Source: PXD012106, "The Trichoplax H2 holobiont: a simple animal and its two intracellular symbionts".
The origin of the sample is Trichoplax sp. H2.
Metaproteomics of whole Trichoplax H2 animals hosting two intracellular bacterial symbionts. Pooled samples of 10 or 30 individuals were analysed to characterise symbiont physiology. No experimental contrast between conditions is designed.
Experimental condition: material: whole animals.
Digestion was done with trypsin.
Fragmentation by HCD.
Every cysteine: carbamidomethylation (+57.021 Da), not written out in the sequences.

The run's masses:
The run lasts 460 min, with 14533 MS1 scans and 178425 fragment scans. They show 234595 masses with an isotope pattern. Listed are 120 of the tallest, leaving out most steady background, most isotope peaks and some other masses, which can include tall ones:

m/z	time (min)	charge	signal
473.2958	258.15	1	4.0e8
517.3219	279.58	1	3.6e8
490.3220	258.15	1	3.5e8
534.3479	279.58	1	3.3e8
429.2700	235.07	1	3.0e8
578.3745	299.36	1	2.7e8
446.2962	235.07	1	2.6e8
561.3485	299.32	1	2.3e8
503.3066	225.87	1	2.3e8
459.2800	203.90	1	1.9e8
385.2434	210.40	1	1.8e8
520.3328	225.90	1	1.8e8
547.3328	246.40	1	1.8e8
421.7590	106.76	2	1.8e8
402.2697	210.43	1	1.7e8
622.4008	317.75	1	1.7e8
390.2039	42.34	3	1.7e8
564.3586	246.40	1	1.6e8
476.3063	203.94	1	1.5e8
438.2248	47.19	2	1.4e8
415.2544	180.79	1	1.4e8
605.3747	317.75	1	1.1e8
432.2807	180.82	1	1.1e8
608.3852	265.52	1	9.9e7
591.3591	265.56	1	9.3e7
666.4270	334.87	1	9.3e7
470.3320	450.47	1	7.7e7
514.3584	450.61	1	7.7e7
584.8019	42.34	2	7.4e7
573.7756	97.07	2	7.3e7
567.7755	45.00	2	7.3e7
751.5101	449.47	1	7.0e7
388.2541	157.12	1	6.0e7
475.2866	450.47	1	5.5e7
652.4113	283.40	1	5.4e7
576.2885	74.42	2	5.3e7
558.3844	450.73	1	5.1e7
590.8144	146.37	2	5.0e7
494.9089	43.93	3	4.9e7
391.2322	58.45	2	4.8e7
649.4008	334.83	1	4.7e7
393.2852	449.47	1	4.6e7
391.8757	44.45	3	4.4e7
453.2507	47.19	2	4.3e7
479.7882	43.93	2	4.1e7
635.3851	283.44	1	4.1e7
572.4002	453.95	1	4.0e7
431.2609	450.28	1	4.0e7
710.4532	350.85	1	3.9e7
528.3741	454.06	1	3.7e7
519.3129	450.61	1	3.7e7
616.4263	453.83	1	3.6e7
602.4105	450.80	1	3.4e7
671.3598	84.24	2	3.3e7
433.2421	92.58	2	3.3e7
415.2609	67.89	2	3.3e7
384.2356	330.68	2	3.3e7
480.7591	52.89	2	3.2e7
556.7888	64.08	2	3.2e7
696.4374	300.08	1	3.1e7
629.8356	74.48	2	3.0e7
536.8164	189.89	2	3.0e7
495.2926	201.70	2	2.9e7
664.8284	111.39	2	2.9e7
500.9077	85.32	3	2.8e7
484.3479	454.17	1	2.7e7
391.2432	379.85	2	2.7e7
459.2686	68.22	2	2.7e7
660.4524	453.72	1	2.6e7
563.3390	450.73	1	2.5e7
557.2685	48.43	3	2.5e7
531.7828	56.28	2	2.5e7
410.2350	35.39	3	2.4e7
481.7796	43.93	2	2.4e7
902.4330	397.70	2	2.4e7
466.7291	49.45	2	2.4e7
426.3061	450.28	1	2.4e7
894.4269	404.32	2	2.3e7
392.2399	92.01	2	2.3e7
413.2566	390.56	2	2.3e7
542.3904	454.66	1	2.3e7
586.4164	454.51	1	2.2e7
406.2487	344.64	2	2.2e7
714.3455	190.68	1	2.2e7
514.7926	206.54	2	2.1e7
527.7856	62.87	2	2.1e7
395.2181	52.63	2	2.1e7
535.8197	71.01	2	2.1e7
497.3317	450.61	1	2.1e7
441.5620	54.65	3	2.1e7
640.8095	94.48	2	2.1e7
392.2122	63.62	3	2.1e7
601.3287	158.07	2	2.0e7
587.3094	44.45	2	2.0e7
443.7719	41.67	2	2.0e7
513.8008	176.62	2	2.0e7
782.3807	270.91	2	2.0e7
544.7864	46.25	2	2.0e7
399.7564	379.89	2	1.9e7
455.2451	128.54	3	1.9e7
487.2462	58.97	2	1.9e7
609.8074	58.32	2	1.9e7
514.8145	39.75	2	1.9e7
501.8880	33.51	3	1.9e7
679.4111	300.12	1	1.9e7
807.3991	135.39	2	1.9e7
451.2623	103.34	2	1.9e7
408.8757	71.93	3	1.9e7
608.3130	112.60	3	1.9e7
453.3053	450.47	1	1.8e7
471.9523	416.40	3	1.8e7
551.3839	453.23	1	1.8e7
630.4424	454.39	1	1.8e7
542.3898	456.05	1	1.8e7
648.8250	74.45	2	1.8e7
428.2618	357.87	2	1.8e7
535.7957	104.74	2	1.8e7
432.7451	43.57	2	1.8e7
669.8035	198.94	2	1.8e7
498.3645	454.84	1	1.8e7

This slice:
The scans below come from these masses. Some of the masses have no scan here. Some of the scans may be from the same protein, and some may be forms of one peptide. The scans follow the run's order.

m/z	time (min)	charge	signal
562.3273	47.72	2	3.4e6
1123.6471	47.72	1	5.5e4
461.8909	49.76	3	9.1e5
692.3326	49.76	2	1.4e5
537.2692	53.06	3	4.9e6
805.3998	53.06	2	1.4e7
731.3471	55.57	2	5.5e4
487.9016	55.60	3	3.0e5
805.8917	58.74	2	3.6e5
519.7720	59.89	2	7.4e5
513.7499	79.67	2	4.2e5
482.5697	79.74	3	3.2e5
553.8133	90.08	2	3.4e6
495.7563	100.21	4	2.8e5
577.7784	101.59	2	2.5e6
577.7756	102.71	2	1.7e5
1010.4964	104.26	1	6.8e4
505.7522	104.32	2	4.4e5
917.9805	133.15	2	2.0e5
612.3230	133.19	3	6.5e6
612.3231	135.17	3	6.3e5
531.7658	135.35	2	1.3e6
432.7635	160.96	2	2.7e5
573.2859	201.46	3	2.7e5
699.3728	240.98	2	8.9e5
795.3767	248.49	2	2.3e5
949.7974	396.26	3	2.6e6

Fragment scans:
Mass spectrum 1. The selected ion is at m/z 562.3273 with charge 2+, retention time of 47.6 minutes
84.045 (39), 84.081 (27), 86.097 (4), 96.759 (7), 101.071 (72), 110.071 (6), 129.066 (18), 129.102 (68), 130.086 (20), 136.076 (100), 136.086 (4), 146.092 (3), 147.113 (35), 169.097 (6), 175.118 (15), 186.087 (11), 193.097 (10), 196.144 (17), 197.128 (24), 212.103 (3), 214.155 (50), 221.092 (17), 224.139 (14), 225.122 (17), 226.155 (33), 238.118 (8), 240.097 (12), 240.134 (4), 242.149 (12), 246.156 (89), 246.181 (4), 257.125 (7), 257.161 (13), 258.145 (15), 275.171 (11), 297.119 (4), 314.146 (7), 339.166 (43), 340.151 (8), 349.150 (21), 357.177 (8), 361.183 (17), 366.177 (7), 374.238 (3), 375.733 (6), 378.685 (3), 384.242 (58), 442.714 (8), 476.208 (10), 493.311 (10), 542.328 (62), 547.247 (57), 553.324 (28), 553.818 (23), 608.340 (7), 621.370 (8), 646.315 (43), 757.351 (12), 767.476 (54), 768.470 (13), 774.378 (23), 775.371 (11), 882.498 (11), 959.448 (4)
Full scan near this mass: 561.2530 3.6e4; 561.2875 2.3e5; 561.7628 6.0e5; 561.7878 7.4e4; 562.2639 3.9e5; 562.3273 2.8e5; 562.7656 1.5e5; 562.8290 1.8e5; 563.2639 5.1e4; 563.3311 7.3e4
Proposed peptide: QIDPKPAVQK (high, 99%)
Protein: RRM domain-containing protein (TRIADDRAFT_54175, B3RRB5, Trichoplax adhaerens)
What each peak is: imm. Q-NH3 (84.045) | imm. K-NH3 (84.081) | imm. L/I (86.097) | a1 (101.071) | y1-H2O (129.102) | y1-NH3 (130.086) | y1 (147.113) | int PA (169.097) | a2 (214.155) | b2-H2O (224.139) | b2-NH3 (225.122) | int PK (226.155) | b2 (242.149) | y2-H2O (257.161) | y2-NH3 (258.145) | y2 (275.171) | b3-H2O (339.166) | b3-NH3 (340.151) | b3 (357.177) | y3 (374.238) | y7-NH3²⁺ (375.733) | y7²⁺ (384.242) | int PKPAV (493.311) | y5 (542.328) | precursor-H2O²⁺ (553.324) | precursor-NH3²⁺ (553.818) | int PKPAVQ (621.370) | y7 (767.476) | y8 (882.498)
Likely also present: YGQQVADDAR (2+, m/z 561.76): y1 (175.118) | b2 (221.092) | y2 (246.156) | b3 (349.150) | y3 (361.183) | y4 (476.208) | y5 (547.247) | y6 (646.315) | y7 (774.378) | y9 (959.448)

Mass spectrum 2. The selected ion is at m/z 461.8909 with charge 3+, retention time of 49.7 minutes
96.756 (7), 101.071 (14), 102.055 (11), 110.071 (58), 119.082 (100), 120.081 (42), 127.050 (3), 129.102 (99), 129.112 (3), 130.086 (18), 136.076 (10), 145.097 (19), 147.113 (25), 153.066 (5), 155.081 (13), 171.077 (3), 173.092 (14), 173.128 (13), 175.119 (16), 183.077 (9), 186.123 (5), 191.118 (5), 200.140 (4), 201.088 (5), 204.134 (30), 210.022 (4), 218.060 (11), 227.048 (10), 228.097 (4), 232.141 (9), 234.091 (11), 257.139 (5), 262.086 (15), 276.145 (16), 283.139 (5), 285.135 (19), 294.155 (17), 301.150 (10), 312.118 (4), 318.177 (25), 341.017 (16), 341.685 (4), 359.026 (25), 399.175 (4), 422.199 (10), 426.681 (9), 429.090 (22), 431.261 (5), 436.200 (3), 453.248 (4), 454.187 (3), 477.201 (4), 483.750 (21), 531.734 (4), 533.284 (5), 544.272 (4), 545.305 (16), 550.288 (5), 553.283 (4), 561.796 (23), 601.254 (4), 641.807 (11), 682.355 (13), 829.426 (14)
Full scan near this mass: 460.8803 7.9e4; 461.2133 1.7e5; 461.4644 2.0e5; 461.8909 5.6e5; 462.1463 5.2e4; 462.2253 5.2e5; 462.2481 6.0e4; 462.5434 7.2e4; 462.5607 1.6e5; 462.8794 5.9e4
Proposed peptide: TCGVHFHNINGK (high, 99%)
Protein: RRM domain-containing protein (TRIADDRAFT_54175, B3RRB5, Trichoplax adhaerens)
What each peak is: imm. H (110.071) | imm. F (120.081) | y1-H2O (129.102) | y1-NH3 (130.086) | y1 (147.113) | y2-H2O (186.123) | y2 (204.134) | a2 (234.091) | b2 (262.086) | int GVH (294.155) | y3-NH3 (301.150) | y3 (318.177) | y6²⁺ (341.685) | int FHN (399.175) | y4 (431.261) | int CGVH (454.187) | b8²⁺ (477.201) | y8²⁺ (483.750) | y9²⁺ (533.284) | y5 (545.305) | y10-NH3²⁺ (553.283) | y10²⁺ (561.796) | y11²⁺ (641.807) | y6 (682.355) | y7 (829.426)

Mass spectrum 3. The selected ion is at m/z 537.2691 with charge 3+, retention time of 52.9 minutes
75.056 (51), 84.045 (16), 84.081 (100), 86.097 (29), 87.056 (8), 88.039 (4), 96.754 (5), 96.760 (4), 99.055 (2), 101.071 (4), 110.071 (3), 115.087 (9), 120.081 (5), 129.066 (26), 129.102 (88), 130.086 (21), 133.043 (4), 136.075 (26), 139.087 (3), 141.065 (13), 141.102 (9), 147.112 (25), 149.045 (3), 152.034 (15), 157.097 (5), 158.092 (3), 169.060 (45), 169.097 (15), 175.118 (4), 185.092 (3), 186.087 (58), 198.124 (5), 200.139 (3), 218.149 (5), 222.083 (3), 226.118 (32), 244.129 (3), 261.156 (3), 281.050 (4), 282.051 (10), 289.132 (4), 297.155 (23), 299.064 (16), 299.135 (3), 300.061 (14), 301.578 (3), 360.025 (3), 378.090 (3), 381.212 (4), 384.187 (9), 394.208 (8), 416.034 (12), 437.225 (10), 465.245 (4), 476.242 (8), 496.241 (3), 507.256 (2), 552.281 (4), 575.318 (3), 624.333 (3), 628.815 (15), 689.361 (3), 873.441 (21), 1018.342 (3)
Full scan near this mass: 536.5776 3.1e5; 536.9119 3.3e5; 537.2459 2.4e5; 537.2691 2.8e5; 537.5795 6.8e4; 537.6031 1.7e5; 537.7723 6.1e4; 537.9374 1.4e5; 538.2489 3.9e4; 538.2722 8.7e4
Proposed peptide: GQPAPQASPSNVNTNK (high, 99%)
Protein: RRM domain-containing protein (TRIADDRAFT_54175, B3RRB5, Trichoplax adhaerens)
What each peak is: imm. Q-NH3 (84.045) | imm. K-NH3 (84.081) | imm. N (87.056) | imm. Q (101.071) | y1-H2O (129.102) | y1-NH3 (130.086) | y1 (147.112) | a2 (158.092) | b2-NH3 (169.060) | b2 (186.087) | y2-NH3 (244.129) | y2 (261.156) | int QPA (297.155) | int PSN (299.135) | int PQAS (384.187) | int QPAP (394.208) | y8²⁺ (437.225) | int PAPQA (465.245) | y4 (476.242) | y10-H2O²⁺ (507.256) | int PAPQAS (552.281) | y5 (575.318) | y12²⁺ (628.815) | y6 (689.361) | y8 (873.441)

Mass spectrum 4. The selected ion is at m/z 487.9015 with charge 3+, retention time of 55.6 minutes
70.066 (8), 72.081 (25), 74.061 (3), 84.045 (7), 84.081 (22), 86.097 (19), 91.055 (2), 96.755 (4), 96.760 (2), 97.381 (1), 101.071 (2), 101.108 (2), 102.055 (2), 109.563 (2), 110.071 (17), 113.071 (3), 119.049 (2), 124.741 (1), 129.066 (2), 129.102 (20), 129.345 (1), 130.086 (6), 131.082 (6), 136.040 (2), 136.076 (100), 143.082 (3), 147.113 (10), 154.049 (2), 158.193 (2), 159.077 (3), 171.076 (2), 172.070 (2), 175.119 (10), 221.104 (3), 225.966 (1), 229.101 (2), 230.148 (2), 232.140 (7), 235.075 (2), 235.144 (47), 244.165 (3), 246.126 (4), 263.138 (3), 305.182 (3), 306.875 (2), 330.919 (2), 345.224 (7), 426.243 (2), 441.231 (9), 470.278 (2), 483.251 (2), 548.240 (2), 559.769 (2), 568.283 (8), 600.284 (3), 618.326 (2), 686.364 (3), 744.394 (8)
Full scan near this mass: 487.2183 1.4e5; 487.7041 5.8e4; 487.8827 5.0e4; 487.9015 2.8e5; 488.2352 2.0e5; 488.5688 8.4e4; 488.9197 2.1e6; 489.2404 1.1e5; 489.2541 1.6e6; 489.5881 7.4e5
Proposed peptide: YVGNM(ox)HGNEVIGR (high, 99%)
Protein: Peptidase M14 domain-containing protein (TRIADDRAFT_36680, B3SAM2, Trichoplax adhaerens)
What each peak is: imm. V (72.081) | imm. E-H2O (84.045) | imm. L/I (86.097) | imm. E (102.055) | imm. H (110.071) | imm. Y (136.076) | int GN (172.070) | y1 (175.119) | y2 (232.140) | a2 (235.144) | b2 (263.138) | y3 (345.224) | y8²⁺ (441.231) | y11-CH4SO²⁺ (568.283) | y11²⁺ (600.284) | y7 (744.394)

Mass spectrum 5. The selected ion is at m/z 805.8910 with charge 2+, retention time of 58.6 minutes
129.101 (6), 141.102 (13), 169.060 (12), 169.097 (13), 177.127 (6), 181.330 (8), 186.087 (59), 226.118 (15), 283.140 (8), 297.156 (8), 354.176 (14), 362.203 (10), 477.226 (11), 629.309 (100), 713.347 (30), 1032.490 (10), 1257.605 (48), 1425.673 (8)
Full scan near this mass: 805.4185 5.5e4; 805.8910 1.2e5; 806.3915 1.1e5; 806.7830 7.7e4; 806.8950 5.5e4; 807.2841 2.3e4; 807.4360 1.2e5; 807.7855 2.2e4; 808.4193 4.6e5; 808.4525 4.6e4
Compared with scan 3, the neutral mass is about 0.98 Da heavier. Shared peaks include scan 3's b2. Moved by the same mass, divided by the ion's charge: that scan's y4 to 477.226, y12²⁺ to 629.309.
Proposed peptide: GQPAPQASPSNVN(deam)TNK (medium, 75%) or GQPAPQASPSNVNTN(deam)K (very low, 5%) or GQPAPQASPSN(deam)VNTNK (very low, 5%)
Protein: RRM domain-containing protein (TRIADDRAFT_54175, B3RRB5, Trichoplax adhaerens)
What each peak is (first sequence): y1-H2O (129.101) | int PA-CO (141.102) | b2-NH3 (169.060) | int PA (169.097) | b2 (186.087) | int QP (226.118) | b3 (283.140) | int QPA (297.156) | b4 (354.176) | y3 (362.203) | y4 (477.226) | y12²⁺ (629.309) | y14²⁺ (713.347) | y10 (1032.490) | y12 (1257.605) | y14 (1425.673)

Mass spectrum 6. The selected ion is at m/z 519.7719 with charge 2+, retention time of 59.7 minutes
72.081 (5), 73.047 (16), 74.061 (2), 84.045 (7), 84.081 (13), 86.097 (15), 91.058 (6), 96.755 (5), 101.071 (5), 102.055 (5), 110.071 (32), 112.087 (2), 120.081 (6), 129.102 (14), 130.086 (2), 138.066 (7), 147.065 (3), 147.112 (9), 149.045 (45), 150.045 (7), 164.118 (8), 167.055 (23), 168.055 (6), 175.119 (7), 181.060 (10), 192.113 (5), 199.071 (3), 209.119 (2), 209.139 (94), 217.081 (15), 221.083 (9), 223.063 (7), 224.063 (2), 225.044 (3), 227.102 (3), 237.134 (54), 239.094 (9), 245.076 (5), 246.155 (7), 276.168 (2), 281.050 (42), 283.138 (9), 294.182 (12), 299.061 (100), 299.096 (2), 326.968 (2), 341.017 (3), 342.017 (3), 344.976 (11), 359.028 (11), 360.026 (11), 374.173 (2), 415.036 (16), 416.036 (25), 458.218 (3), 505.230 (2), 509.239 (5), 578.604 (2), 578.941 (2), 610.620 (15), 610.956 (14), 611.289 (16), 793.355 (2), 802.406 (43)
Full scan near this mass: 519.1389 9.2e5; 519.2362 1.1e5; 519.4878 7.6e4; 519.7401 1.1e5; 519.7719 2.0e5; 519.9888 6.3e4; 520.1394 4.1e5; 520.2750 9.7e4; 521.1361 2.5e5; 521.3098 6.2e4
Proposed peptide: HVPGQPEFK (fairly high, 90%)
Protein: Peptidase M14 domain-containing protein (TRIADDRAFT_36680, B3SAM2, Trichoplax adhaerens)
What each peak is: imm. V (72.081) | imm. E-H2O (84.045) | imm. K-NH3 (84.081) | imm. Q (101.071) | imm. E (102.055) | imm. H (110.071) | imm. F (120.081) | y1-H2O (129.102) | y1-NH3 (130.086) | y1 (147.112) | a2 (209.139) | b2 (237.134) | int PGQ (283.138) | y2 (294.182) | int PEF (374.173) | int PGQPE (509.239) | y7 (802.406)

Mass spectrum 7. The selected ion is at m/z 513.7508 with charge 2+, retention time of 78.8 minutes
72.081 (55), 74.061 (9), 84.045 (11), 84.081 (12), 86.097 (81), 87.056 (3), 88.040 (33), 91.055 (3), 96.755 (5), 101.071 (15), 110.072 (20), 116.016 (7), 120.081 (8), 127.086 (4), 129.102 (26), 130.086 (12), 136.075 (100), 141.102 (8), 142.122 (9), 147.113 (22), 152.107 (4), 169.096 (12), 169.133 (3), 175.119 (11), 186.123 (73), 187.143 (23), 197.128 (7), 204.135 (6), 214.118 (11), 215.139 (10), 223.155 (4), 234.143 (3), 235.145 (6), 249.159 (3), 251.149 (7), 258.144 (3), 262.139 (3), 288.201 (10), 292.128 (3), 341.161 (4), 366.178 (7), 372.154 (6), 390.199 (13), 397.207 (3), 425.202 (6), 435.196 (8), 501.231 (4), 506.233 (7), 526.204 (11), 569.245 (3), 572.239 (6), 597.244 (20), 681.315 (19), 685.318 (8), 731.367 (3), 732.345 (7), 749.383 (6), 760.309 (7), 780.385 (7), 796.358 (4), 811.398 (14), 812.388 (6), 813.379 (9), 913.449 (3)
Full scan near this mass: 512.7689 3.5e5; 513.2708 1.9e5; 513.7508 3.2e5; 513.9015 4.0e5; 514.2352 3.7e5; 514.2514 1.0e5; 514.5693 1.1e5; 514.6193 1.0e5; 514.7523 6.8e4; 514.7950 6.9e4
Proposed peptide: NVQLM(ox)YDK (high, 99%)
Protein: RRM domain-containing protein (TRIADDRAFT_54175, B3RRB5, Trichoplax adhaerens)
What each peak is: imm. V (72.081) | imm. Q-NH3 (84.045) | imm. K-NH3 (84.081) | imm. L/I (86.097) | a1 (87.056) | imm. D (88.040) | imm. Q (101.071) | y1-H2O (129.102) | y1-NH3 (130.086) | imm. Y (136.075) | y1 (147.113) | a2 (186.123) | b2 (214.118) | y2 (262.139) | y3 (425.202) | y4 (572.239) | y5 (685.318) | y6-CH4SO (749.383) | y6-NH3 (796.358) | y6 (813.379)
Likely also present: HIDCAYVYQNEK (3+, m/z 513.90): b2 (251.149) | b3 (366.178) | y3 (390.199) | b4 (526.204) | b5 (597.244) | y5 (681.315) | b6 (760.309) | y6 (780.385)

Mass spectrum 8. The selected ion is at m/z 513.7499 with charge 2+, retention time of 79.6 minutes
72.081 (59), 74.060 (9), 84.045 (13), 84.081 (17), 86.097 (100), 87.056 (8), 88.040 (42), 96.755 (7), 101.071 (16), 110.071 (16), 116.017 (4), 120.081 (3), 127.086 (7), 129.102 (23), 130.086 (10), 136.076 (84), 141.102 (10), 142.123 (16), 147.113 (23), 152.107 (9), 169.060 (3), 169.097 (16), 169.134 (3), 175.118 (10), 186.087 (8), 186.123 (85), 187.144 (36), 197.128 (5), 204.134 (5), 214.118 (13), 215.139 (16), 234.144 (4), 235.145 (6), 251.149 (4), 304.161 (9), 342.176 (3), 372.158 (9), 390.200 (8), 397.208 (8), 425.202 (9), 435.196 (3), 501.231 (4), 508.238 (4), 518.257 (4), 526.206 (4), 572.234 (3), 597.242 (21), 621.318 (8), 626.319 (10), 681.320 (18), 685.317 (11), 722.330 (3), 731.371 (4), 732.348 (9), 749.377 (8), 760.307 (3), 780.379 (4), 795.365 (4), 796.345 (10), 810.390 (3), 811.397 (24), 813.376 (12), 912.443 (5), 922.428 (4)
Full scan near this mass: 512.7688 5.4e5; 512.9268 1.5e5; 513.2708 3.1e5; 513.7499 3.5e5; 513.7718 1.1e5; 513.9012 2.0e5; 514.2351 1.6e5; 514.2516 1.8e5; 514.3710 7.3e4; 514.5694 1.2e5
The same precursor as scan 7. The peaks in common include that scan's b2, y1, y3, y4, y5 and y6.
Proposed peptide: NVQLM(ox)YDK (high, 99%)
Protein: RRM domain-containing protein (TRIADDRAFT_54175, B3RRB5, Trichoplax adhaerens)
What each peak is: imm. V (72.081) | imm. Q-NH3 (84.045) | imm. K-NH3 (84.081) | imm. L/I (86.097) | a1 (87.056) | imm. D (88.040) | imm. Q (101.071) | y1-H2O (129.102) | y1-NH3 (130.086) | imm. Y (136.076) | y1 (147.113) | a2 (186.123) | b2 (214.118) | b3 (342.176) | y3 (425.202) | y4-CH4SO (508.238) | y4 (572.234) | y5-CH4SO (621.318) | y5 (685.317) | y6-CH4SO (749.377) | y6-H2O (795.365) | y6-NH3 (796.345) | y6 (813.376) | y7 (912.443)
Likely also present: HIDCAYVYQNEK (3+, m/z 513.90): b2 (251.149) | y4 (518.257) | b4 (526.206) | b5 (597.242) | y5 (681.320) | b6 (760.307)

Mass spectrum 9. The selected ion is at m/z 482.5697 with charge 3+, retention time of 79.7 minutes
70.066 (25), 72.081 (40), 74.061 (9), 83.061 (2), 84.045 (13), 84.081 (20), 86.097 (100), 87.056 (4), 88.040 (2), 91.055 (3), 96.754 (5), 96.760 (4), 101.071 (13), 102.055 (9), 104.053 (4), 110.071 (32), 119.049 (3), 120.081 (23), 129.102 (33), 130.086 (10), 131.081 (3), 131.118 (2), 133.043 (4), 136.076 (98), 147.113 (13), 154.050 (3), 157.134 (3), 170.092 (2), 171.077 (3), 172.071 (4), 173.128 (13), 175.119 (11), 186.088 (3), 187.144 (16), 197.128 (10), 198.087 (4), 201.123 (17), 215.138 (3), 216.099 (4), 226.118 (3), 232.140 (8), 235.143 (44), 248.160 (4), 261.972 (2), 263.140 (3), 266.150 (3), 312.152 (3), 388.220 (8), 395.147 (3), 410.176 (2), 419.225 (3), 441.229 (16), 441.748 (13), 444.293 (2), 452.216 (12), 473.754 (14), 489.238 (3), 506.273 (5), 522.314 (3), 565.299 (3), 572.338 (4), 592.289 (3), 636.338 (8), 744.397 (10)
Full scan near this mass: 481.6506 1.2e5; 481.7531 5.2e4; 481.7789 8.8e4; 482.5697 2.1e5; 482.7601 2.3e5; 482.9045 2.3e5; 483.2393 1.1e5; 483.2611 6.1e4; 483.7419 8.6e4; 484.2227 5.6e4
Relative to scan 4, the neutral mass is about 16.00 Da lighter. Shared peaks include that scan's b2, y1, y2, y7 and y8²⁺. Shifted by that mass, divided by the ion's charge: scan 4's y11²⁺ to 592.289.
Proposed peptide: YVGNMHGNEVIGR (fairly high, 90%)
Protein: Peptidase M14 domain-containing protein (TRIADDRAFT_36680, B3SAM2, Trichoplax adhaerens)
What each peak is: imm. V (72.081) | imm. E-H2O (84.045) | imm. L/I (86.097) | imm. N (87.056) | imm. E (102.055) | imm. M (104.053) | imm. H (110.071) | imm. Y (136.076) | int GN (172.071) | y1 (175.119) | y2 (232.140) | a2 (235.143) | b2 (263.140) | y8²⁺ (441.229) | y4 (444.293) | y11²⁺ (592.289) | y7 (744.397)

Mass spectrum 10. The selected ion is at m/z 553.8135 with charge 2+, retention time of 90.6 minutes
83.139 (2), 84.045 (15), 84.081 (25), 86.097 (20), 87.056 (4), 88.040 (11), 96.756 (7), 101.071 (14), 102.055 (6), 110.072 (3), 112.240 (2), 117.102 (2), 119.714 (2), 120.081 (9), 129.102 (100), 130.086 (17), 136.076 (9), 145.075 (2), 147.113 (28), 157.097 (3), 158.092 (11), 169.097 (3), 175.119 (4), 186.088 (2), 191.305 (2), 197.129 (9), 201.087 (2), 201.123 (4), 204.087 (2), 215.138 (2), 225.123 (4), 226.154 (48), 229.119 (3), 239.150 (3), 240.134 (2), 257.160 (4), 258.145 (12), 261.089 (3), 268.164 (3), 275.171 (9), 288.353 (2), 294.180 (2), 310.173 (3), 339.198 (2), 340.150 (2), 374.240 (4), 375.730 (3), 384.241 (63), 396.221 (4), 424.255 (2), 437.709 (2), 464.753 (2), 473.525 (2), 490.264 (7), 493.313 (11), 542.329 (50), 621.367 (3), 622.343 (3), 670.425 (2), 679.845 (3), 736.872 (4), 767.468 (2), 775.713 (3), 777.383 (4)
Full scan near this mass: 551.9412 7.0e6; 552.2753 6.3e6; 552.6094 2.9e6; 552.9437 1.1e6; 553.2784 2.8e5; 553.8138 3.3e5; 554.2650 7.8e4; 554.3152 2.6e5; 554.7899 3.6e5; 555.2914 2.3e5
Against scan 1, the neutral mass is about 17.03 Da lighter. Recurring here: that scan's y1, y2, y3, y5 and y7²⁺. Moved by the same mass: that scan's b2 to 225.123, b3 to 340.150.
Proposed peptide: (pyro)-QIDPKPAVQK (high, 99%)
Protein: RRM domain-containing protein (TRIADDRAFT_54175, B3RRB5, Trichoplax adhaerens)
What each peak is: a1 (84.045) | imm. K-NH3 (84.081) | imm. L/I (86.097) | imm. D (88.040) | imm. Q (101.071) | y1-H2O (129.102) | y1-NH3 (130.086) | y1 (147.113) | int PA (169.097) | a2 (197.129) | int ID-CO (201.123) | b2 (225.123) | int PK (226.154) | int ID (229.119) | y2-H2O (257.160) | y2-NH3 (258.145) | int PAV (268.164) | y2 (275.171) | b3 (340.150) | y3 (374.240) | y7-NH3²⁺ (375.730) | y7²⁺ (384.241) | int PAVQ (396.221) | int PKPAV (493.313) | y5 (542.329) | int PKPAVQ (621.367) | y6 (670.425)

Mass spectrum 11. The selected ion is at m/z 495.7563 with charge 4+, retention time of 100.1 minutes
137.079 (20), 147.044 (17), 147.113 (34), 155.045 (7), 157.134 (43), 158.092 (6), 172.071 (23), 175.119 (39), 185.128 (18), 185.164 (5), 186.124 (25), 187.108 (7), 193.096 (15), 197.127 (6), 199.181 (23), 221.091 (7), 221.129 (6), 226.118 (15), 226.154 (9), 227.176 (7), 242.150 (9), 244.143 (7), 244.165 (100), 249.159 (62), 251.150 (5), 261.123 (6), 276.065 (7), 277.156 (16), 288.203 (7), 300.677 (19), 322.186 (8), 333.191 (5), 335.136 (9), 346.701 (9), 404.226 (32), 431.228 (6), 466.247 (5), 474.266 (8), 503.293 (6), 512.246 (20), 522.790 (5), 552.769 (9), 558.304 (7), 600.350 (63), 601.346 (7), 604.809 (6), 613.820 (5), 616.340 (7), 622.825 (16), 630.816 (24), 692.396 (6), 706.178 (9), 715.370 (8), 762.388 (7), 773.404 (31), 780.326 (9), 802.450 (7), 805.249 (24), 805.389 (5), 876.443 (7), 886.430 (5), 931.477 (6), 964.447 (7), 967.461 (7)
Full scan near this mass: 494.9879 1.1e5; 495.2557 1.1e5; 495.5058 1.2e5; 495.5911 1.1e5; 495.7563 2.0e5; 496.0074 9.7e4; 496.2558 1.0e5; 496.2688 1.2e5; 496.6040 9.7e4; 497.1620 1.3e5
Proposed peptide: YGNVSDCVIKKDPVTQR at M+1 (high, 99%)
Protein: RRM domain-containing protein (TRIADDRAFT_54175, B3RRB5, Trichoplax adhaerens)
What each peak is: y1-NH3 (158.092) | y1 (175.119) | a2 (193.096) | b2 (221.091) | y5²⁺ (300.677) | b3 (335.136) | y3 (404.226) | y4 (503.293) | y5 (600.350) | y6 (715.370) | y13²⁺ (773.404)

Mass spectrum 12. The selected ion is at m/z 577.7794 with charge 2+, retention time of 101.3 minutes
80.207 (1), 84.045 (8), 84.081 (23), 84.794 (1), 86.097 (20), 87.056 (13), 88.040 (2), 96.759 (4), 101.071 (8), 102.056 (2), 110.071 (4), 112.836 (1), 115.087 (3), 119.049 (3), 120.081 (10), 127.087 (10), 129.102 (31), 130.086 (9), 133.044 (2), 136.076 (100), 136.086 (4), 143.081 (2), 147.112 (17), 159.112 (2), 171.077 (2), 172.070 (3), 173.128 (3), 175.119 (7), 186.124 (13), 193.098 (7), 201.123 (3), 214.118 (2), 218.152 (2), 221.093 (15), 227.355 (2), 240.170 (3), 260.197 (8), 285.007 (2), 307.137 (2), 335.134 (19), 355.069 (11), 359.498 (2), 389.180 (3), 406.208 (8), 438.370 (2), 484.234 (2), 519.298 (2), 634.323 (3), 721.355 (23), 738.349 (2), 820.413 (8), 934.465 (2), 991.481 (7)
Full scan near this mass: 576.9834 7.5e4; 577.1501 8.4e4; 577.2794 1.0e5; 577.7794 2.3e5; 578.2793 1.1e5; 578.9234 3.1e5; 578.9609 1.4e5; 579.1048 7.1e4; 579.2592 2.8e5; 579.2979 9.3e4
Proposed peptide: YGNVSDCVIK (high, 99%)
Protein: RRM domain-containing protein (TRIADDRAFT_54175, B3RRB5, Trichoplax adhaerens)
What each peak is: imm. K-NH3 (84.081) | imm. L/I (86.097) | imm. N (87.056) | imm. D (88.040) | y1-H2O (129.102) | y1-NH3 (130.086) | imm. C(cam) (133.044) | imm. Y (136.076) | y1 (147.112) | int GN (172.070) | int NV-CO (186.124) | a2 (193.098) | int NV (214.118) | b2 (221.093) | y2 (260.197) | a3 (307.137) | b3 (335.134) | y4 (519.298) | y5 (634.323) | y6 (721.355) | y7 (820.413) | y8 (934.465) | y9 (991.481)

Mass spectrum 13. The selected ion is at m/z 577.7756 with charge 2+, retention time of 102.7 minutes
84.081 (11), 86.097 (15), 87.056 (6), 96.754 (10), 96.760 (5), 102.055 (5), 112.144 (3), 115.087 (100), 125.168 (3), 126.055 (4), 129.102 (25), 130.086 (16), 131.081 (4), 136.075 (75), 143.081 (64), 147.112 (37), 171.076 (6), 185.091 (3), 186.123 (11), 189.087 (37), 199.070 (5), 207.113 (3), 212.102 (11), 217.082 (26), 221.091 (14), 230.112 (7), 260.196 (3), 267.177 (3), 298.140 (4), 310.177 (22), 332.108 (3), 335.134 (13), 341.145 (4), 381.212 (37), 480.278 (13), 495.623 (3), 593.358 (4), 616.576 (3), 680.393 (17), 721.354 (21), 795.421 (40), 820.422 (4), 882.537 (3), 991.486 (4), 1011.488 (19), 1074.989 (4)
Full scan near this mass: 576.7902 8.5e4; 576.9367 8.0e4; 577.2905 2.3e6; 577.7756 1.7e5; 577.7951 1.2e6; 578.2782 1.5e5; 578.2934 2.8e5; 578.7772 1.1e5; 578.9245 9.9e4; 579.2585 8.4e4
Same precursor as scan 12. Shared peaks include that scan's b2, b3, y1, y2, y6, y7 and y9.
Proposed peptide: YGNVSDCVIK (fairly high, 90%)
Protein: RRM domain-containing protein (TRIADDRAFT_54175, B3RRB5, Trichoplax adhaerens)
What each peak is: imm. K-NH3 (84.081) | imm. L/I (86.097) | imm. N (87.056) | y1-H2O (129.102) | y1-NH3 (130.086) | imm. Y (136.075) | y1 (147.112) | b2 (221.091) | y2 (260.196) | b3 (335.134) | y6 (721.354) | y7 (820.422) | y9 (991.486)
Likely also present: AASEDSLVAYK (2+, m/z 577.29): b2 (143.081) | b3 (230.112) | y2 (310.177) | y3 (381.212) | y4 (480.278) | y6 (680.393) | y7 (795.421)

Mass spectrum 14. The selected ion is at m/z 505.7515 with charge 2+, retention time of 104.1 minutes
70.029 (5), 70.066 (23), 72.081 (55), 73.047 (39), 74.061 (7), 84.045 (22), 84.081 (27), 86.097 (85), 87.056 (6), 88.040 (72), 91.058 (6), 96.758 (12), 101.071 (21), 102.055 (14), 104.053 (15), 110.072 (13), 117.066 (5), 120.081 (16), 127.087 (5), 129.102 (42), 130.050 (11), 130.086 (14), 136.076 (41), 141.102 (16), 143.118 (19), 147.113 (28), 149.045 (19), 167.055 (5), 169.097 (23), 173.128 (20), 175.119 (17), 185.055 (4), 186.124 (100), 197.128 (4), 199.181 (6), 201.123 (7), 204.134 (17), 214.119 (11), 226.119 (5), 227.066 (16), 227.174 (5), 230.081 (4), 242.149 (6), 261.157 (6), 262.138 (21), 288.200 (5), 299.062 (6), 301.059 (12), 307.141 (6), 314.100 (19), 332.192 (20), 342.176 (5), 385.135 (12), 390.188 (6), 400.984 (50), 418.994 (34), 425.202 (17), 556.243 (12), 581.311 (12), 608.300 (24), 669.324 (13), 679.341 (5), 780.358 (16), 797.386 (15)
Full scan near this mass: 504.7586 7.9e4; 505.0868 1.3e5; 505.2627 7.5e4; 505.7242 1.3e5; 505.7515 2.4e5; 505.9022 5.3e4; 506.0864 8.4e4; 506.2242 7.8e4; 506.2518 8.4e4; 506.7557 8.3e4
Relative to scan 8, this peptide measures about 16.00 Da lighter. Shared peaks include scan 8's b2, b3, y1 and y3. Shifted by that mass: that scan's y4 to 556.243, y5 to 669.324, y6 to 797.386.
Proposed peptide: NVQLMYDK (high, 99%)
Protein: RRM domain-containing protein (TRIADDRAFT_54175, B3RRB5, Trichoplax adhaerens)
What each peak is: imm. V (72.081) | imm. Q-NH3 (84.045) | imm. K-NH3 (84.081) | imm. L/I (86.097) | a1 (87.056) | imm. D (88.040) | imm. Q (101.071) | imm. M (104.053) | y1-H2O (129.102) | y1-NH3 (130.086) | imm. Y (136.076) | y1 (147.113) | a2 (186.124) | b2 (214.119) | y2 (262.138) | b3 (342.176) | y6-H2O²⁺ (390.188) | y3 (425.202) | y4 (556.243) | y5 (669.324) | y6-NH3 (780.358) | y6 (797.386)

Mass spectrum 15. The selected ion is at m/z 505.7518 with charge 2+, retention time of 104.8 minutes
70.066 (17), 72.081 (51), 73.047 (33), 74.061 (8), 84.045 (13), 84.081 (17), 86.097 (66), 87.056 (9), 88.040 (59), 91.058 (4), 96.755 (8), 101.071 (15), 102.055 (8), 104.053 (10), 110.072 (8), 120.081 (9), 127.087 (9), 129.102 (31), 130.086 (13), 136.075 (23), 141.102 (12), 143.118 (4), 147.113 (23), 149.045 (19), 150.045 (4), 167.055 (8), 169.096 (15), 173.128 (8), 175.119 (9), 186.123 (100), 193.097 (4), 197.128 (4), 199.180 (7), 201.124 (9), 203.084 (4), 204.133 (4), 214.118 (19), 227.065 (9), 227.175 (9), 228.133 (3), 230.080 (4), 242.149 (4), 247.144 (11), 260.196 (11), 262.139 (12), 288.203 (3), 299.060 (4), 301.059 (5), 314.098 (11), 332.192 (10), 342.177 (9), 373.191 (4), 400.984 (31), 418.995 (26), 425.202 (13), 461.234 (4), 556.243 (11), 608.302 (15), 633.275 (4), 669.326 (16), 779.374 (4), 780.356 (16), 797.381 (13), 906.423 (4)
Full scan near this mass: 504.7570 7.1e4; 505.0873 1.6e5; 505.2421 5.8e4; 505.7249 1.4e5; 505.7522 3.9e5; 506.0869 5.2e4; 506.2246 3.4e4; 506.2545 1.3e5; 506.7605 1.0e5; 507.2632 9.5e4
Same precursor as scan 14. Shared peaks include that scan's b2, b3, y1, y2, y3, y4, y5 and y6.
Proposed peptide: NVQLMYDK (high, 99%)
Protein: RRM domain-containing protein (TRIADDRAFT_54175, B3RRB5, Trichoplax adhaerens)
What each peak is: imm. V (72.081) | imm. Q-NH3 (84.045) | imm. K-NH3 (84.081) | imm. L/I (86.097) | a1 (87.056) | imm. D (88.040) | imm. Q (101.071) | imm. M (104.053) | y1-H2O (129.102) | y1-NH3 (130.086) | imm. Y (136.075) | y1 (147.113) | a2 (186.123) | b2 (214.118) | int VQ (228.133) | int QL (242.149) | y2 (262.139) | b3 (342.177) | int QLM (373.191) | y3 (425.202) | y4 (556.243) | y5 (669.326) | y6-H2O (779.374) | y6-NH3 (780.356) | y6 (797.381)

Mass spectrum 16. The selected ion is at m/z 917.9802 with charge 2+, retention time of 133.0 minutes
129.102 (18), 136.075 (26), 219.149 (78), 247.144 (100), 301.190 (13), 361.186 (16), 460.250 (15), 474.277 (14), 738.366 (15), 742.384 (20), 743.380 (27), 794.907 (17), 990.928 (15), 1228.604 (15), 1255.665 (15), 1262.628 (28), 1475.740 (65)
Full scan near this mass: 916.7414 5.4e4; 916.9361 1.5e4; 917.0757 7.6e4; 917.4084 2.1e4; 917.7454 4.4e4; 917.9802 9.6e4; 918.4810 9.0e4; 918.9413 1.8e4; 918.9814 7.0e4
Proposed peptide: VFIGGVAQNTSEDEIKK (fairly high, 90%)
Protein: RRM domain-containing protein (TRIADDRAFT_54175, B3RRB5, Trichoplax adhaerens)
What each peak is: y1-H2O (129.102) | a2 (219.149) | b2 (247.144) | b5 (474.277) | y14²⁺ (738.366) | y6-H2O (743.380) | y15²⁺ (794.907) | y11 (1262.628) | y14 (1475.740)

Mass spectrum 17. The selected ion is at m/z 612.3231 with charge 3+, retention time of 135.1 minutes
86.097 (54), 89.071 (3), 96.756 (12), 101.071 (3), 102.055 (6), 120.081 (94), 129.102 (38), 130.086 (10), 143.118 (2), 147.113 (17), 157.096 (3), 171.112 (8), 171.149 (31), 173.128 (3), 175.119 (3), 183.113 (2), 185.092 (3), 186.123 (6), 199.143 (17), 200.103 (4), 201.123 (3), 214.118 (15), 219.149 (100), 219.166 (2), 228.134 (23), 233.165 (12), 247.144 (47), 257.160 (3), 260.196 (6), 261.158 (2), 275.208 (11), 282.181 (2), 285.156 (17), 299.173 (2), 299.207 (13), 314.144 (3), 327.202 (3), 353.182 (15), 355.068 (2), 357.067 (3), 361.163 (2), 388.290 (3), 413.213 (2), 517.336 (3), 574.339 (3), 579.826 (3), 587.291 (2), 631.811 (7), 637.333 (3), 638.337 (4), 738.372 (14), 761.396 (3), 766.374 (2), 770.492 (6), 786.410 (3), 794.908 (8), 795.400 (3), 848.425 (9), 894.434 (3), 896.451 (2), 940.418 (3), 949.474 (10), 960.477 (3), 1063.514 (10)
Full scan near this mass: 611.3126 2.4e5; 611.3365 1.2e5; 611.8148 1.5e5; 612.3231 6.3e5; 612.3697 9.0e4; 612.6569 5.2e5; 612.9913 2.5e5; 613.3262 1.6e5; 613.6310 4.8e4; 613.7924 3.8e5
Same neutral mass as scan 16, at another charge, but 2 min later. Recurring here: that scan's b2, y14²⁺ and y15²⁺.
Proposed peptide: VFIGGVAQNTSEDEIKK (high, 99%)
Protein: RRM domain-containing protein (TRIADDRAFT_54175, B3RRB5, Trichoplax adhaerens)
What each peak is: imm. L/I (86.097) | imm. Q (101.071) | imm. E (102.055) | imm. F (120.081) | y1-H2O (129.102) | y1-NH3 (130.086) | int IG-CO (143.118) | y1 (147.113) | int GV (157.096) | int IG (171.112) | int AQ (200.103) | int GGV (214.118) | a2 (219.149) | int IGG (228.134) | int FI-CO (233.165) | b2 (247.144) | int FI (261.158) | y2 (275.208) | int GGVA (285.156) | int AQN (314.144) | int IGGV (327.202) | y3 (388.290) | int VAQN (413.213) | y4 (517.336) | y10-H2O²⁺ (587.291) | y11²⁺ (631.811) | y14²⁺ (738.372) | y6 (761.396) | y15-NH3²⁺ (786.410) | y15²⁺ (794.908) | y7 (848.425) | y8 (949.474) | y9 (1063.514)

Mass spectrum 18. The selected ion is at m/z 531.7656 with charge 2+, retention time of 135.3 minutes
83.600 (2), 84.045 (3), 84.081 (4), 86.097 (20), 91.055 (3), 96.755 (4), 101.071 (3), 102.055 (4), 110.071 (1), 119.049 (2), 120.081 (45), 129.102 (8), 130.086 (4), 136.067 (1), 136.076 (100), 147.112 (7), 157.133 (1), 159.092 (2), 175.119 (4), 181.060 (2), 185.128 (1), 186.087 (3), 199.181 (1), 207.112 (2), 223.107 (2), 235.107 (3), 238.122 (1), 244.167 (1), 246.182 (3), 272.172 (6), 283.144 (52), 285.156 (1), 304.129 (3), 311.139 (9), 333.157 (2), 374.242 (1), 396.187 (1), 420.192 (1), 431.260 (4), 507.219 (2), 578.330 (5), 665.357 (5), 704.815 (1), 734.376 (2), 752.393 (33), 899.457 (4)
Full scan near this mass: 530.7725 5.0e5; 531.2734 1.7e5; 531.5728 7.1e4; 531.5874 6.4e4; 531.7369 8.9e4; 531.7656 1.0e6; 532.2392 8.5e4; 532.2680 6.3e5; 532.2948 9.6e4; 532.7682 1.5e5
Proposed peptide: YFSSFGQVK (high, 99%)
Protein: RRM domain-containing protein (TRIADDRAFT_54175, B3RRB5, Trichoplax adhaerens)
What each peak is: imm. Q-NH3 (84.045) | imm. K-NH3 (84.081) | imm. Q (101.071) | imm. F (120.081) | y1-H2O (129.102) | y1-NH3 (130.086) | imm. Y (136.076) | y1 (147.112) | int GQ (186.087) | int FS-CO (207.112) | int FS (235.107) | y2 (246.182) | a2 (283.144) | int GQV (285.156) | b2 (311.139) | int FGQ (333.157) | y3 (374.242) | y4 (431.260) | y5 (578.330) | y6 (665.357) | y7-H2O (734.376) | y7 (752.393) | y8 (899.457)

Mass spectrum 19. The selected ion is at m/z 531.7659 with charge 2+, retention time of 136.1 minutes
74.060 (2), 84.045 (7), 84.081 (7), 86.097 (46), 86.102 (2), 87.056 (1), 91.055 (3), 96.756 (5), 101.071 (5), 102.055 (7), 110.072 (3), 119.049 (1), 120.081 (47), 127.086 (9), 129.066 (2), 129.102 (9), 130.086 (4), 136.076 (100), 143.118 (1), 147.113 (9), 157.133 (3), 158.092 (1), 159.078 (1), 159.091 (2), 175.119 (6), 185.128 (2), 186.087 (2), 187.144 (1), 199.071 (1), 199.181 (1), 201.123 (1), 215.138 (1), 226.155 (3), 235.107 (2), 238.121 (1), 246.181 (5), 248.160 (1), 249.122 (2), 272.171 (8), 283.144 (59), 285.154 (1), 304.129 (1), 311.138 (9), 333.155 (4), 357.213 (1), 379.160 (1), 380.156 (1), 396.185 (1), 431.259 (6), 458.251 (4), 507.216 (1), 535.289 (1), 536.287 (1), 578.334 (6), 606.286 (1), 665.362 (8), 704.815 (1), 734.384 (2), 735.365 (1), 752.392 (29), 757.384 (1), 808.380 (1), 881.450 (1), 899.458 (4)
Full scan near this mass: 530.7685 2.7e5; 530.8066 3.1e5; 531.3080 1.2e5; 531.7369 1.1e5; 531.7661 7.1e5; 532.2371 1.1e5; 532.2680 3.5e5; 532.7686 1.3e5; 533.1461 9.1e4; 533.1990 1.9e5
Same precursor as scan 18. Shared peaks include scan 18's b2, y1, y2, y4, y5, y6, y7 and y8.
Proposed peptide: YFSSFGQVK (high, 99%)
Protein: RRM domain-containing protein (TRIADDRAFT_54175, B3RRB5, Trichoplax adhaerens)
What each peak is: imm. Q-NH3 (84.045) | imm. K-NH3 (84.081) | imm. Q (101.071) | imm. F (120.081) | y1-H2O (129.102) | y1-NH3 (130.086) | imm. Y (136.076) | y1 (147.113) | int GQ-CO (158.092) | int GQ (186.087) | int FS (235.107) | y2 (246.181) | a2 (283.144) | int GQV (285.154) | b2 (311.138) | int FGQ (333.155) | y3-NH3 (357.213) | int SSFG (379.160) | b3-H2O (380.156) | y4 (431.259) | y5 (578.334) | y6 (665.362) | y7-H2O (734.384) | y7-NH3 (735.365) | y7 (752.392) | y8-H2O (881.450) | y8 (899.458)

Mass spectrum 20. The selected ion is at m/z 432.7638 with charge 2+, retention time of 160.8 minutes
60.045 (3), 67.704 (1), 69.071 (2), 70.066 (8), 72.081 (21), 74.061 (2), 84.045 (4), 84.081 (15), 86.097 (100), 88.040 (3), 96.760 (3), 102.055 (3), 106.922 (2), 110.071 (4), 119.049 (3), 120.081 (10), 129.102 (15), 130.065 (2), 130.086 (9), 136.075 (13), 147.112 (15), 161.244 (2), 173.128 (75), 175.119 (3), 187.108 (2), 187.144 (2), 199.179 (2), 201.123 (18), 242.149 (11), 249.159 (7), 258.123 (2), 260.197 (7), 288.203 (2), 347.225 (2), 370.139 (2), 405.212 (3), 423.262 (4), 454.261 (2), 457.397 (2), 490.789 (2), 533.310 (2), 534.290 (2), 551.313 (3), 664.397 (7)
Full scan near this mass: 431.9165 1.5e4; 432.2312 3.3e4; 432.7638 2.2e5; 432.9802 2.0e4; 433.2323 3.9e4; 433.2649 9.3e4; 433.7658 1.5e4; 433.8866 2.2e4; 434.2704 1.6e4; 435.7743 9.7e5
Proposed peptide: SLIQYIK (high, 98%)
Protein: Peptidase M14 domain-containing protein (TRIADDRAFT_36680, B3SAM2, Trichoplax adhaerens)
What each peak is: a1 (60.045) | imm. Q-NH3 (84.045) | imm. K-NH3 (84.081) | imm. L/I (86.097) | y1-H2O (129.102) | y1-NH3 (130.086) | imm. Y (136.075) | y1 (147.112) | a2 (173.128) | b2 (201.123) | int IQ (242.149) | y2 (260.197) | int IQY (405.212) | y3 (423.262) | y4-H2O (533.310) | y4-NH3 (534.290) | y4 (551.313) | y5 (664.397)

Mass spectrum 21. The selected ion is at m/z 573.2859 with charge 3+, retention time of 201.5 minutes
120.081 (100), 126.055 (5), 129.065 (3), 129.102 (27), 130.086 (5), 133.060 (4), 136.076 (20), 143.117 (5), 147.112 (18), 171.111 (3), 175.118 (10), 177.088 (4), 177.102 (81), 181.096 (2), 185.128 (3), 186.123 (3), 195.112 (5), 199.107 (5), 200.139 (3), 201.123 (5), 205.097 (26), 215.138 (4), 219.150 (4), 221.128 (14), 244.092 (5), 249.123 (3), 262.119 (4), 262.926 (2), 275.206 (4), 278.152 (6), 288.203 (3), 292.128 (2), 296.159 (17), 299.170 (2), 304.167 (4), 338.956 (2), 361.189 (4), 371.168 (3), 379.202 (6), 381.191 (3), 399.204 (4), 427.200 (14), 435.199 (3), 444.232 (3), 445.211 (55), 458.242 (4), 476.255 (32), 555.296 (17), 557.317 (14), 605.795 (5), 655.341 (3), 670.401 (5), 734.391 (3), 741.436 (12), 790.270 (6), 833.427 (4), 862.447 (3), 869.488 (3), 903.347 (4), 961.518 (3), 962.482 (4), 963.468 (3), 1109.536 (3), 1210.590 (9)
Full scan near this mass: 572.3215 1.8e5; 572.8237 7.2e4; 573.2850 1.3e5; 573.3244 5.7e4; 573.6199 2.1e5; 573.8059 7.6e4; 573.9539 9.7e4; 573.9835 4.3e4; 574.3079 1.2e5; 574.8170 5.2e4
Proposed peptide: GFGFVTFENDETVKK (high, 99%)
Protein: RRM domain-containing protein (TRIADDRAFT_54175, B3RRB5, Trichoplax adhaerens)
What each peak is: imm. F (120.081) | y1-H2O (129.102) | y1-NH3 (130.086) | y1 (147.112) | a2 (177.102) | int VT (201.123) | b2 (205.097) | int TF-CO (221.128) | int EN (244.092) | int TF (249.123) | b3 (262.119) | y2 (275.206) | int GFV (304.167) | y10²⁺ (605.795) | y11²⁺ (655.341) | y7 (833.427) | y8 (962.482) | y9 (1109.536) | y10 (1210.590)

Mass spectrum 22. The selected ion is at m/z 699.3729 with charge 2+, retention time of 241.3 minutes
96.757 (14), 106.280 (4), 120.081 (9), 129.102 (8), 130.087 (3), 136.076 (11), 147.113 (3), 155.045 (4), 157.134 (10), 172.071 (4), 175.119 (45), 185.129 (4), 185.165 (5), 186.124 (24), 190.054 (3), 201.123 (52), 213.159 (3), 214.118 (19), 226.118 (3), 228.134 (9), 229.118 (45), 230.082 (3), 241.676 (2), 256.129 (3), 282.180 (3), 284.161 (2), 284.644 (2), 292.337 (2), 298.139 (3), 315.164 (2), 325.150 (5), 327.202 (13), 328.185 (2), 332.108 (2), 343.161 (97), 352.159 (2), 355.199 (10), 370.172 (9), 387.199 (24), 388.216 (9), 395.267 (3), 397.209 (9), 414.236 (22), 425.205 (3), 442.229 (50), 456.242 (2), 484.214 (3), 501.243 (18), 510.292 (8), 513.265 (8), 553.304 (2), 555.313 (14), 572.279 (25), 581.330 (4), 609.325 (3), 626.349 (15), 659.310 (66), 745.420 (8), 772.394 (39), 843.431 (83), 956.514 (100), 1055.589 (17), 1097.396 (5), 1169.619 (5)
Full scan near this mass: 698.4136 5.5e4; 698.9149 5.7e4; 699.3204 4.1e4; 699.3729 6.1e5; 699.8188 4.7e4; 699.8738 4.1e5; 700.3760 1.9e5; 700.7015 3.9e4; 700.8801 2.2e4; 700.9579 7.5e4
Proposed peptide: DLNVLAISANPDR (high, 99%)
Protein: Peptidase M14 domain-containing protein (TRIADDRAFT_36680, B3SAM2, Trichoplax adhaerens)
What each peak is: int LA-CO (157.134) | y1 (175.119) | int LA (185.129) | int VL-CO (185.165) | int NV-CO (186.124) | a2 (201.123) | int VL (213.159) | int NV (214.118) | int LN (228.134) | b2 (229.118) | a3 (315.164) | b3-H2O (325.150) | int LNV (327.202) | b3 (343.161) | y3-NH3 (370.172) | y3 (387.199) | a4 (414.236) | b4-NH3 (425.205) | b4 (442.229) | y4-NH3 (484.214) | y4 (501.243) | b5 (555.313) | y5 (572.279) | b6-NH3 (609.325) | b6 (626.349) | y6 (659.310) | y7 (772.394) | y8 (843.431) | y9 (956.514) | y10 (1055.589) | y11 (1169.619)

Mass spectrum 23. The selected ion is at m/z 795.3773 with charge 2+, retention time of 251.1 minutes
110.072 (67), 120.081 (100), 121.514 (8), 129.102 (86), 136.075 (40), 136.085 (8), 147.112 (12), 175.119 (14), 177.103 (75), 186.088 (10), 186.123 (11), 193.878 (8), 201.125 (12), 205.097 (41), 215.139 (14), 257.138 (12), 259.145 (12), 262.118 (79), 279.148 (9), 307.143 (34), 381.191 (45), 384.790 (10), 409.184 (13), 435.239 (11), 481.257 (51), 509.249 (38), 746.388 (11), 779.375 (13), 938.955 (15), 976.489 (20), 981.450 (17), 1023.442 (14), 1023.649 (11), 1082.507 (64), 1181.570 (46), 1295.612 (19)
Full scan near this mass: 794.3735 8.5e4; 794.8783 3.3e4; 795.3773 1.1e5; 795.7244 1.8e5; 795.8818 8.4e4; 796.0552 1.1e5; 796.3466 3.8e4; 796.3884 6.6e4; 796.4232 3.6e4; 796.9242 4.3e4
Compared with scan 21, this peptide measures about 128.10 Da lighter. The peaks in common include scan 21's b2, b3 and y1. Shifted by that mass: that scan's y9 to 981.450 (y8 here), y10 to 1082.507 (y9 here).
Proposed peptide: GFGFVTFENDETVK (fairly high, 90%)
Protein: RRM domain-containing protein (TRIADDRAFT_54175, B3RRB5, Trichoplax adhaerens)
What each peak is: imm. F (120.081) | y1-H2O (129.102) | y1 (147.112) | a2 (177.103) | int VT (201.125) | b2 (205.097) | b3 (262.118) | a4 (381.191) | b4 (409.184) | y8 (981.450) | y9 (1082.507) | y10 (1181.570)

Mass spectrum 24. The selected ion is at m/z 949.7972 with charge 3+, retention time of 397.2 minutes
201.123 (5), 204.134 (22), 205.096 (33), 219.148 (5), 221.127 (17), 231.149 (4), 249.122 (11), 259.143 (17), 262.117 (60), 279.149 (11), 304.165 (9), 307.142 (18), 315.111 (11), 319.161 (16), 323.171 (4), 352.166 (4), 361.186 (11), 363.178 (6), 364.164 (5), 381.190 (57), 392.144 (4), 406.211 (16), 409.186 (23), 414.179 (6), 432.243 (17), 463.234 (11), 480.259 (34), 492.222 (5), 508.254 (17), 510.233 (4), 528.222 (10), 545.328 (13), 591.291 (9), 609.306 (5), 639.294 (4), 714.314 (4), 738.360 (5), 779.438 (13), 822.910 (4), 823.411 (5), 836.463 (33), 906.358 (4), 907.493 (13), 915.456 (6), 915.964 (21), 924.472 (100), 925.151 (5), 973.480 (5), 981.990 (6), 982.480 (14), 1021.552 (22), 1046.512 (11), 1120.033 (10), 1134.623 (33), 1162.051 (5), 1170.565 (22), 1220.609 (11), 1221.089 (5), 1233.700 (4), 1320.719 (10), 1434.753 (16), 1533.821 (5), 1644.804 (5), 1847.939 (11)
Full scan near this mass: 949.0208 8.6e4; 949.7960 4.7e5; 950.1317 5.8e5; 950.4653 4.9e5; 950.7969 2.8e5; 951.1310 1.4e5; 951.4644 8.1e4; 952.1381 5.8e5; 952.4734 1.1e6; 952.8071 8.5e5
Proposed peptide: GFGFVTFEDPGCVNSVLNAGPHLLDGK (high, 99%)
Protein: RRM domain-containing protein (TRIADDRAFT_54175, B3RRB5, Trichoplax adhaerens)
What each peak is: int VT (201.123) | y2 (204.134) | b2 (205.096) | int TF-CO (221.127) | int TF (249.122) | b3 (262.117) | int GFV (304.165) | int PGC (315.111) | y3 (319.161) | int FGF (352.166) | int AGPH (363.178) | a4 (381.190) | int FED (392.144) | b4 (409.186) | int PGCV (414.179) | y4 (432.243) | a5 (480.259) | b5 (508.254) | int PGCVN (528.222) | y5 (545.328) | b6-H2O (591.291) | b6 (609.306) | b7-H2O (738.360) | y7 (779.438) | y8 (836.463) | y9 (907.493) | y18-H2O²⁺ (915.456) | y18-NH3²⁺ (915.964) | y18²⁺ (924.472) | y19-NH3²⁺ (973.480) | y19²⁺ (981.990) | y10 (1021.552) | y20²⁺ (1046.512) | y21²⁺ (1120.033) | y11 (1134.623) | y22-NH3²⁺ (1162.051) | y22²⁺ (1170.565) | y12 (1233.700) | y13 (1320.719) | y14 (1434.753) | y15 (1533.821) | y18 (1847.939)

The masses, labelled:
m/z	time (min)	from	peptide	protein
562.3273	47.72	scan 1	QIDPKPAVQK	RRM domain-containing protein (B3RRB5)
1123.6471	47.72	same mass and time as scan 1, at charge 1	QIDPKPAVQK	RRM domain-containing protein (B3RRB5)
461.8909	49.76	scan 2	TCGVHFHNINGK	RRM domain-containing protein (B3RRB5)
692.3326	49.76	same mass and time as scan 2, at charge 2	TCGVHFHNINGK	RRM domain-containing protein (B3RRB5)
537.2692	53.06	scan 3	GQPAPQASPSNVNTNK	RRM domain-containing protein (B3RRB5)
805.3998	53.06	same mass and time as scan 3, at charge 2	GQPAPQASPSNVNTNK	RRM domain-containing protein (B3RRB5)
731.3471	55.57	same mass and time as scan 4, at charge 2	YVGNM(ox)HGNEVIGR	Peptidase M14 domain-containing protein (B3SAM2)
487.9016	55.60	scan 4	YVGNM(ox)HGNEVIGR	Peptidase M14 domain-containing protein (B3SAM2)
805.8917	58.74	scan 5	GQPAPQASPSNVN(deam)TNK (site uncertain)	RRM domain-containing protein (B3RRB5)
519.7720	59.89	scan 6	HVPGQPEFK	Peptidase M14 domain-containing protein (B3SAM2)
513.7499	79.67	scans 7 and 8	NVQLM(ox)YDK	RRM domain-containing protein (B3RRB5)
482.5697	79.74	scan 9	YVGNMHGNEVIGR	Peptidase M14 domain-containing protein (B3SAM2)
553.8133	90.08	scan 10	(pyro)-QIDPKPAVQK	RRM domain-containing protein (B3RRB5)
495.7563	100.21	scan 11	YGNVSDCVIKKDPVTQR at M+1	RRM domain-containing protein (B3RRB5)
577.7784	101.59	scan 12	YGNVSDCVIK	RRM domain-containing protein (B3RRB5)
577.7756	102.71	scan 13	YGNVSDCVIK	RRM domain-containing protein (B3RRB5)
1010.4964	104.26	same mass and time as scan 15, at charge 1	NVQLMYDK	RRM domain-containing protein (B3RRB5)
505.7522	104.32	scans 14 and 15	NVQLMYDK	RRM domain-containing protein (B3RRB5)
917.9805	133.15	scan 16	VFIGGVAQNTSEDEIKK	RRM domain-containing protein (B3RRB5)
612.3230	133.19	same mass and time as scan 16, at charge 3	VFIGGVAQNTSEDEIKK	RRM domain-containing protein (B3RRB5)
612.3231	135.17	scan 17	VFIGGVAQNTSEDEIKK	RRM domain-containing protein (B3RRB5)
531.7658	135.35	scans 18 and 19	YFSSFGQVK	RRM domain-containing protein (B3RRB5)
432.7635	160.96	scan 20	SLIQYIK	Peptidase M14 domain-containing protein (B3SAM2)
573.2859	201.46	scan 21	GFGFVTFENDETVKK	RRM domain-containing protein (B3RRB5)
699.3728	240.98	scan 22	DLNVLAISANPDR	Peptidase M14 domain-containing protein (B3SAM2)
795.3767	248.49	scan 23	GFGFVTFENDETVK	RRM domain-containing protein (B3RRB5)
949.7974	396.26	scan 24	GFGFVTFEDPGCVNSVLNAGPHLLDGK	RRM domain-containing protein (B3RRB5)

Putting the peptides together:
- Scans 1, 2, 3, 5, 7, 8, 10, 11, 12, 13, 14, 15, 16, 17, 18, 19, 21, 23 and 24: 11 peptides of RRM domain-containing protein (TRIADDRAFT_54175, B3RRB5, Trichoplax adhaerens). These scans cover residues 31-47, 50-136 and 143-169 of its 310 residues.
- Scans 4, 6, 9, 20 and 22: 4 peptides of Peptidase M14 domain-containing protein (TRIADDRAFT_36680, B3SAM2, Trichoplax adhaerens). These scans cover residues 36-70 and 289-295 of its 416 residues.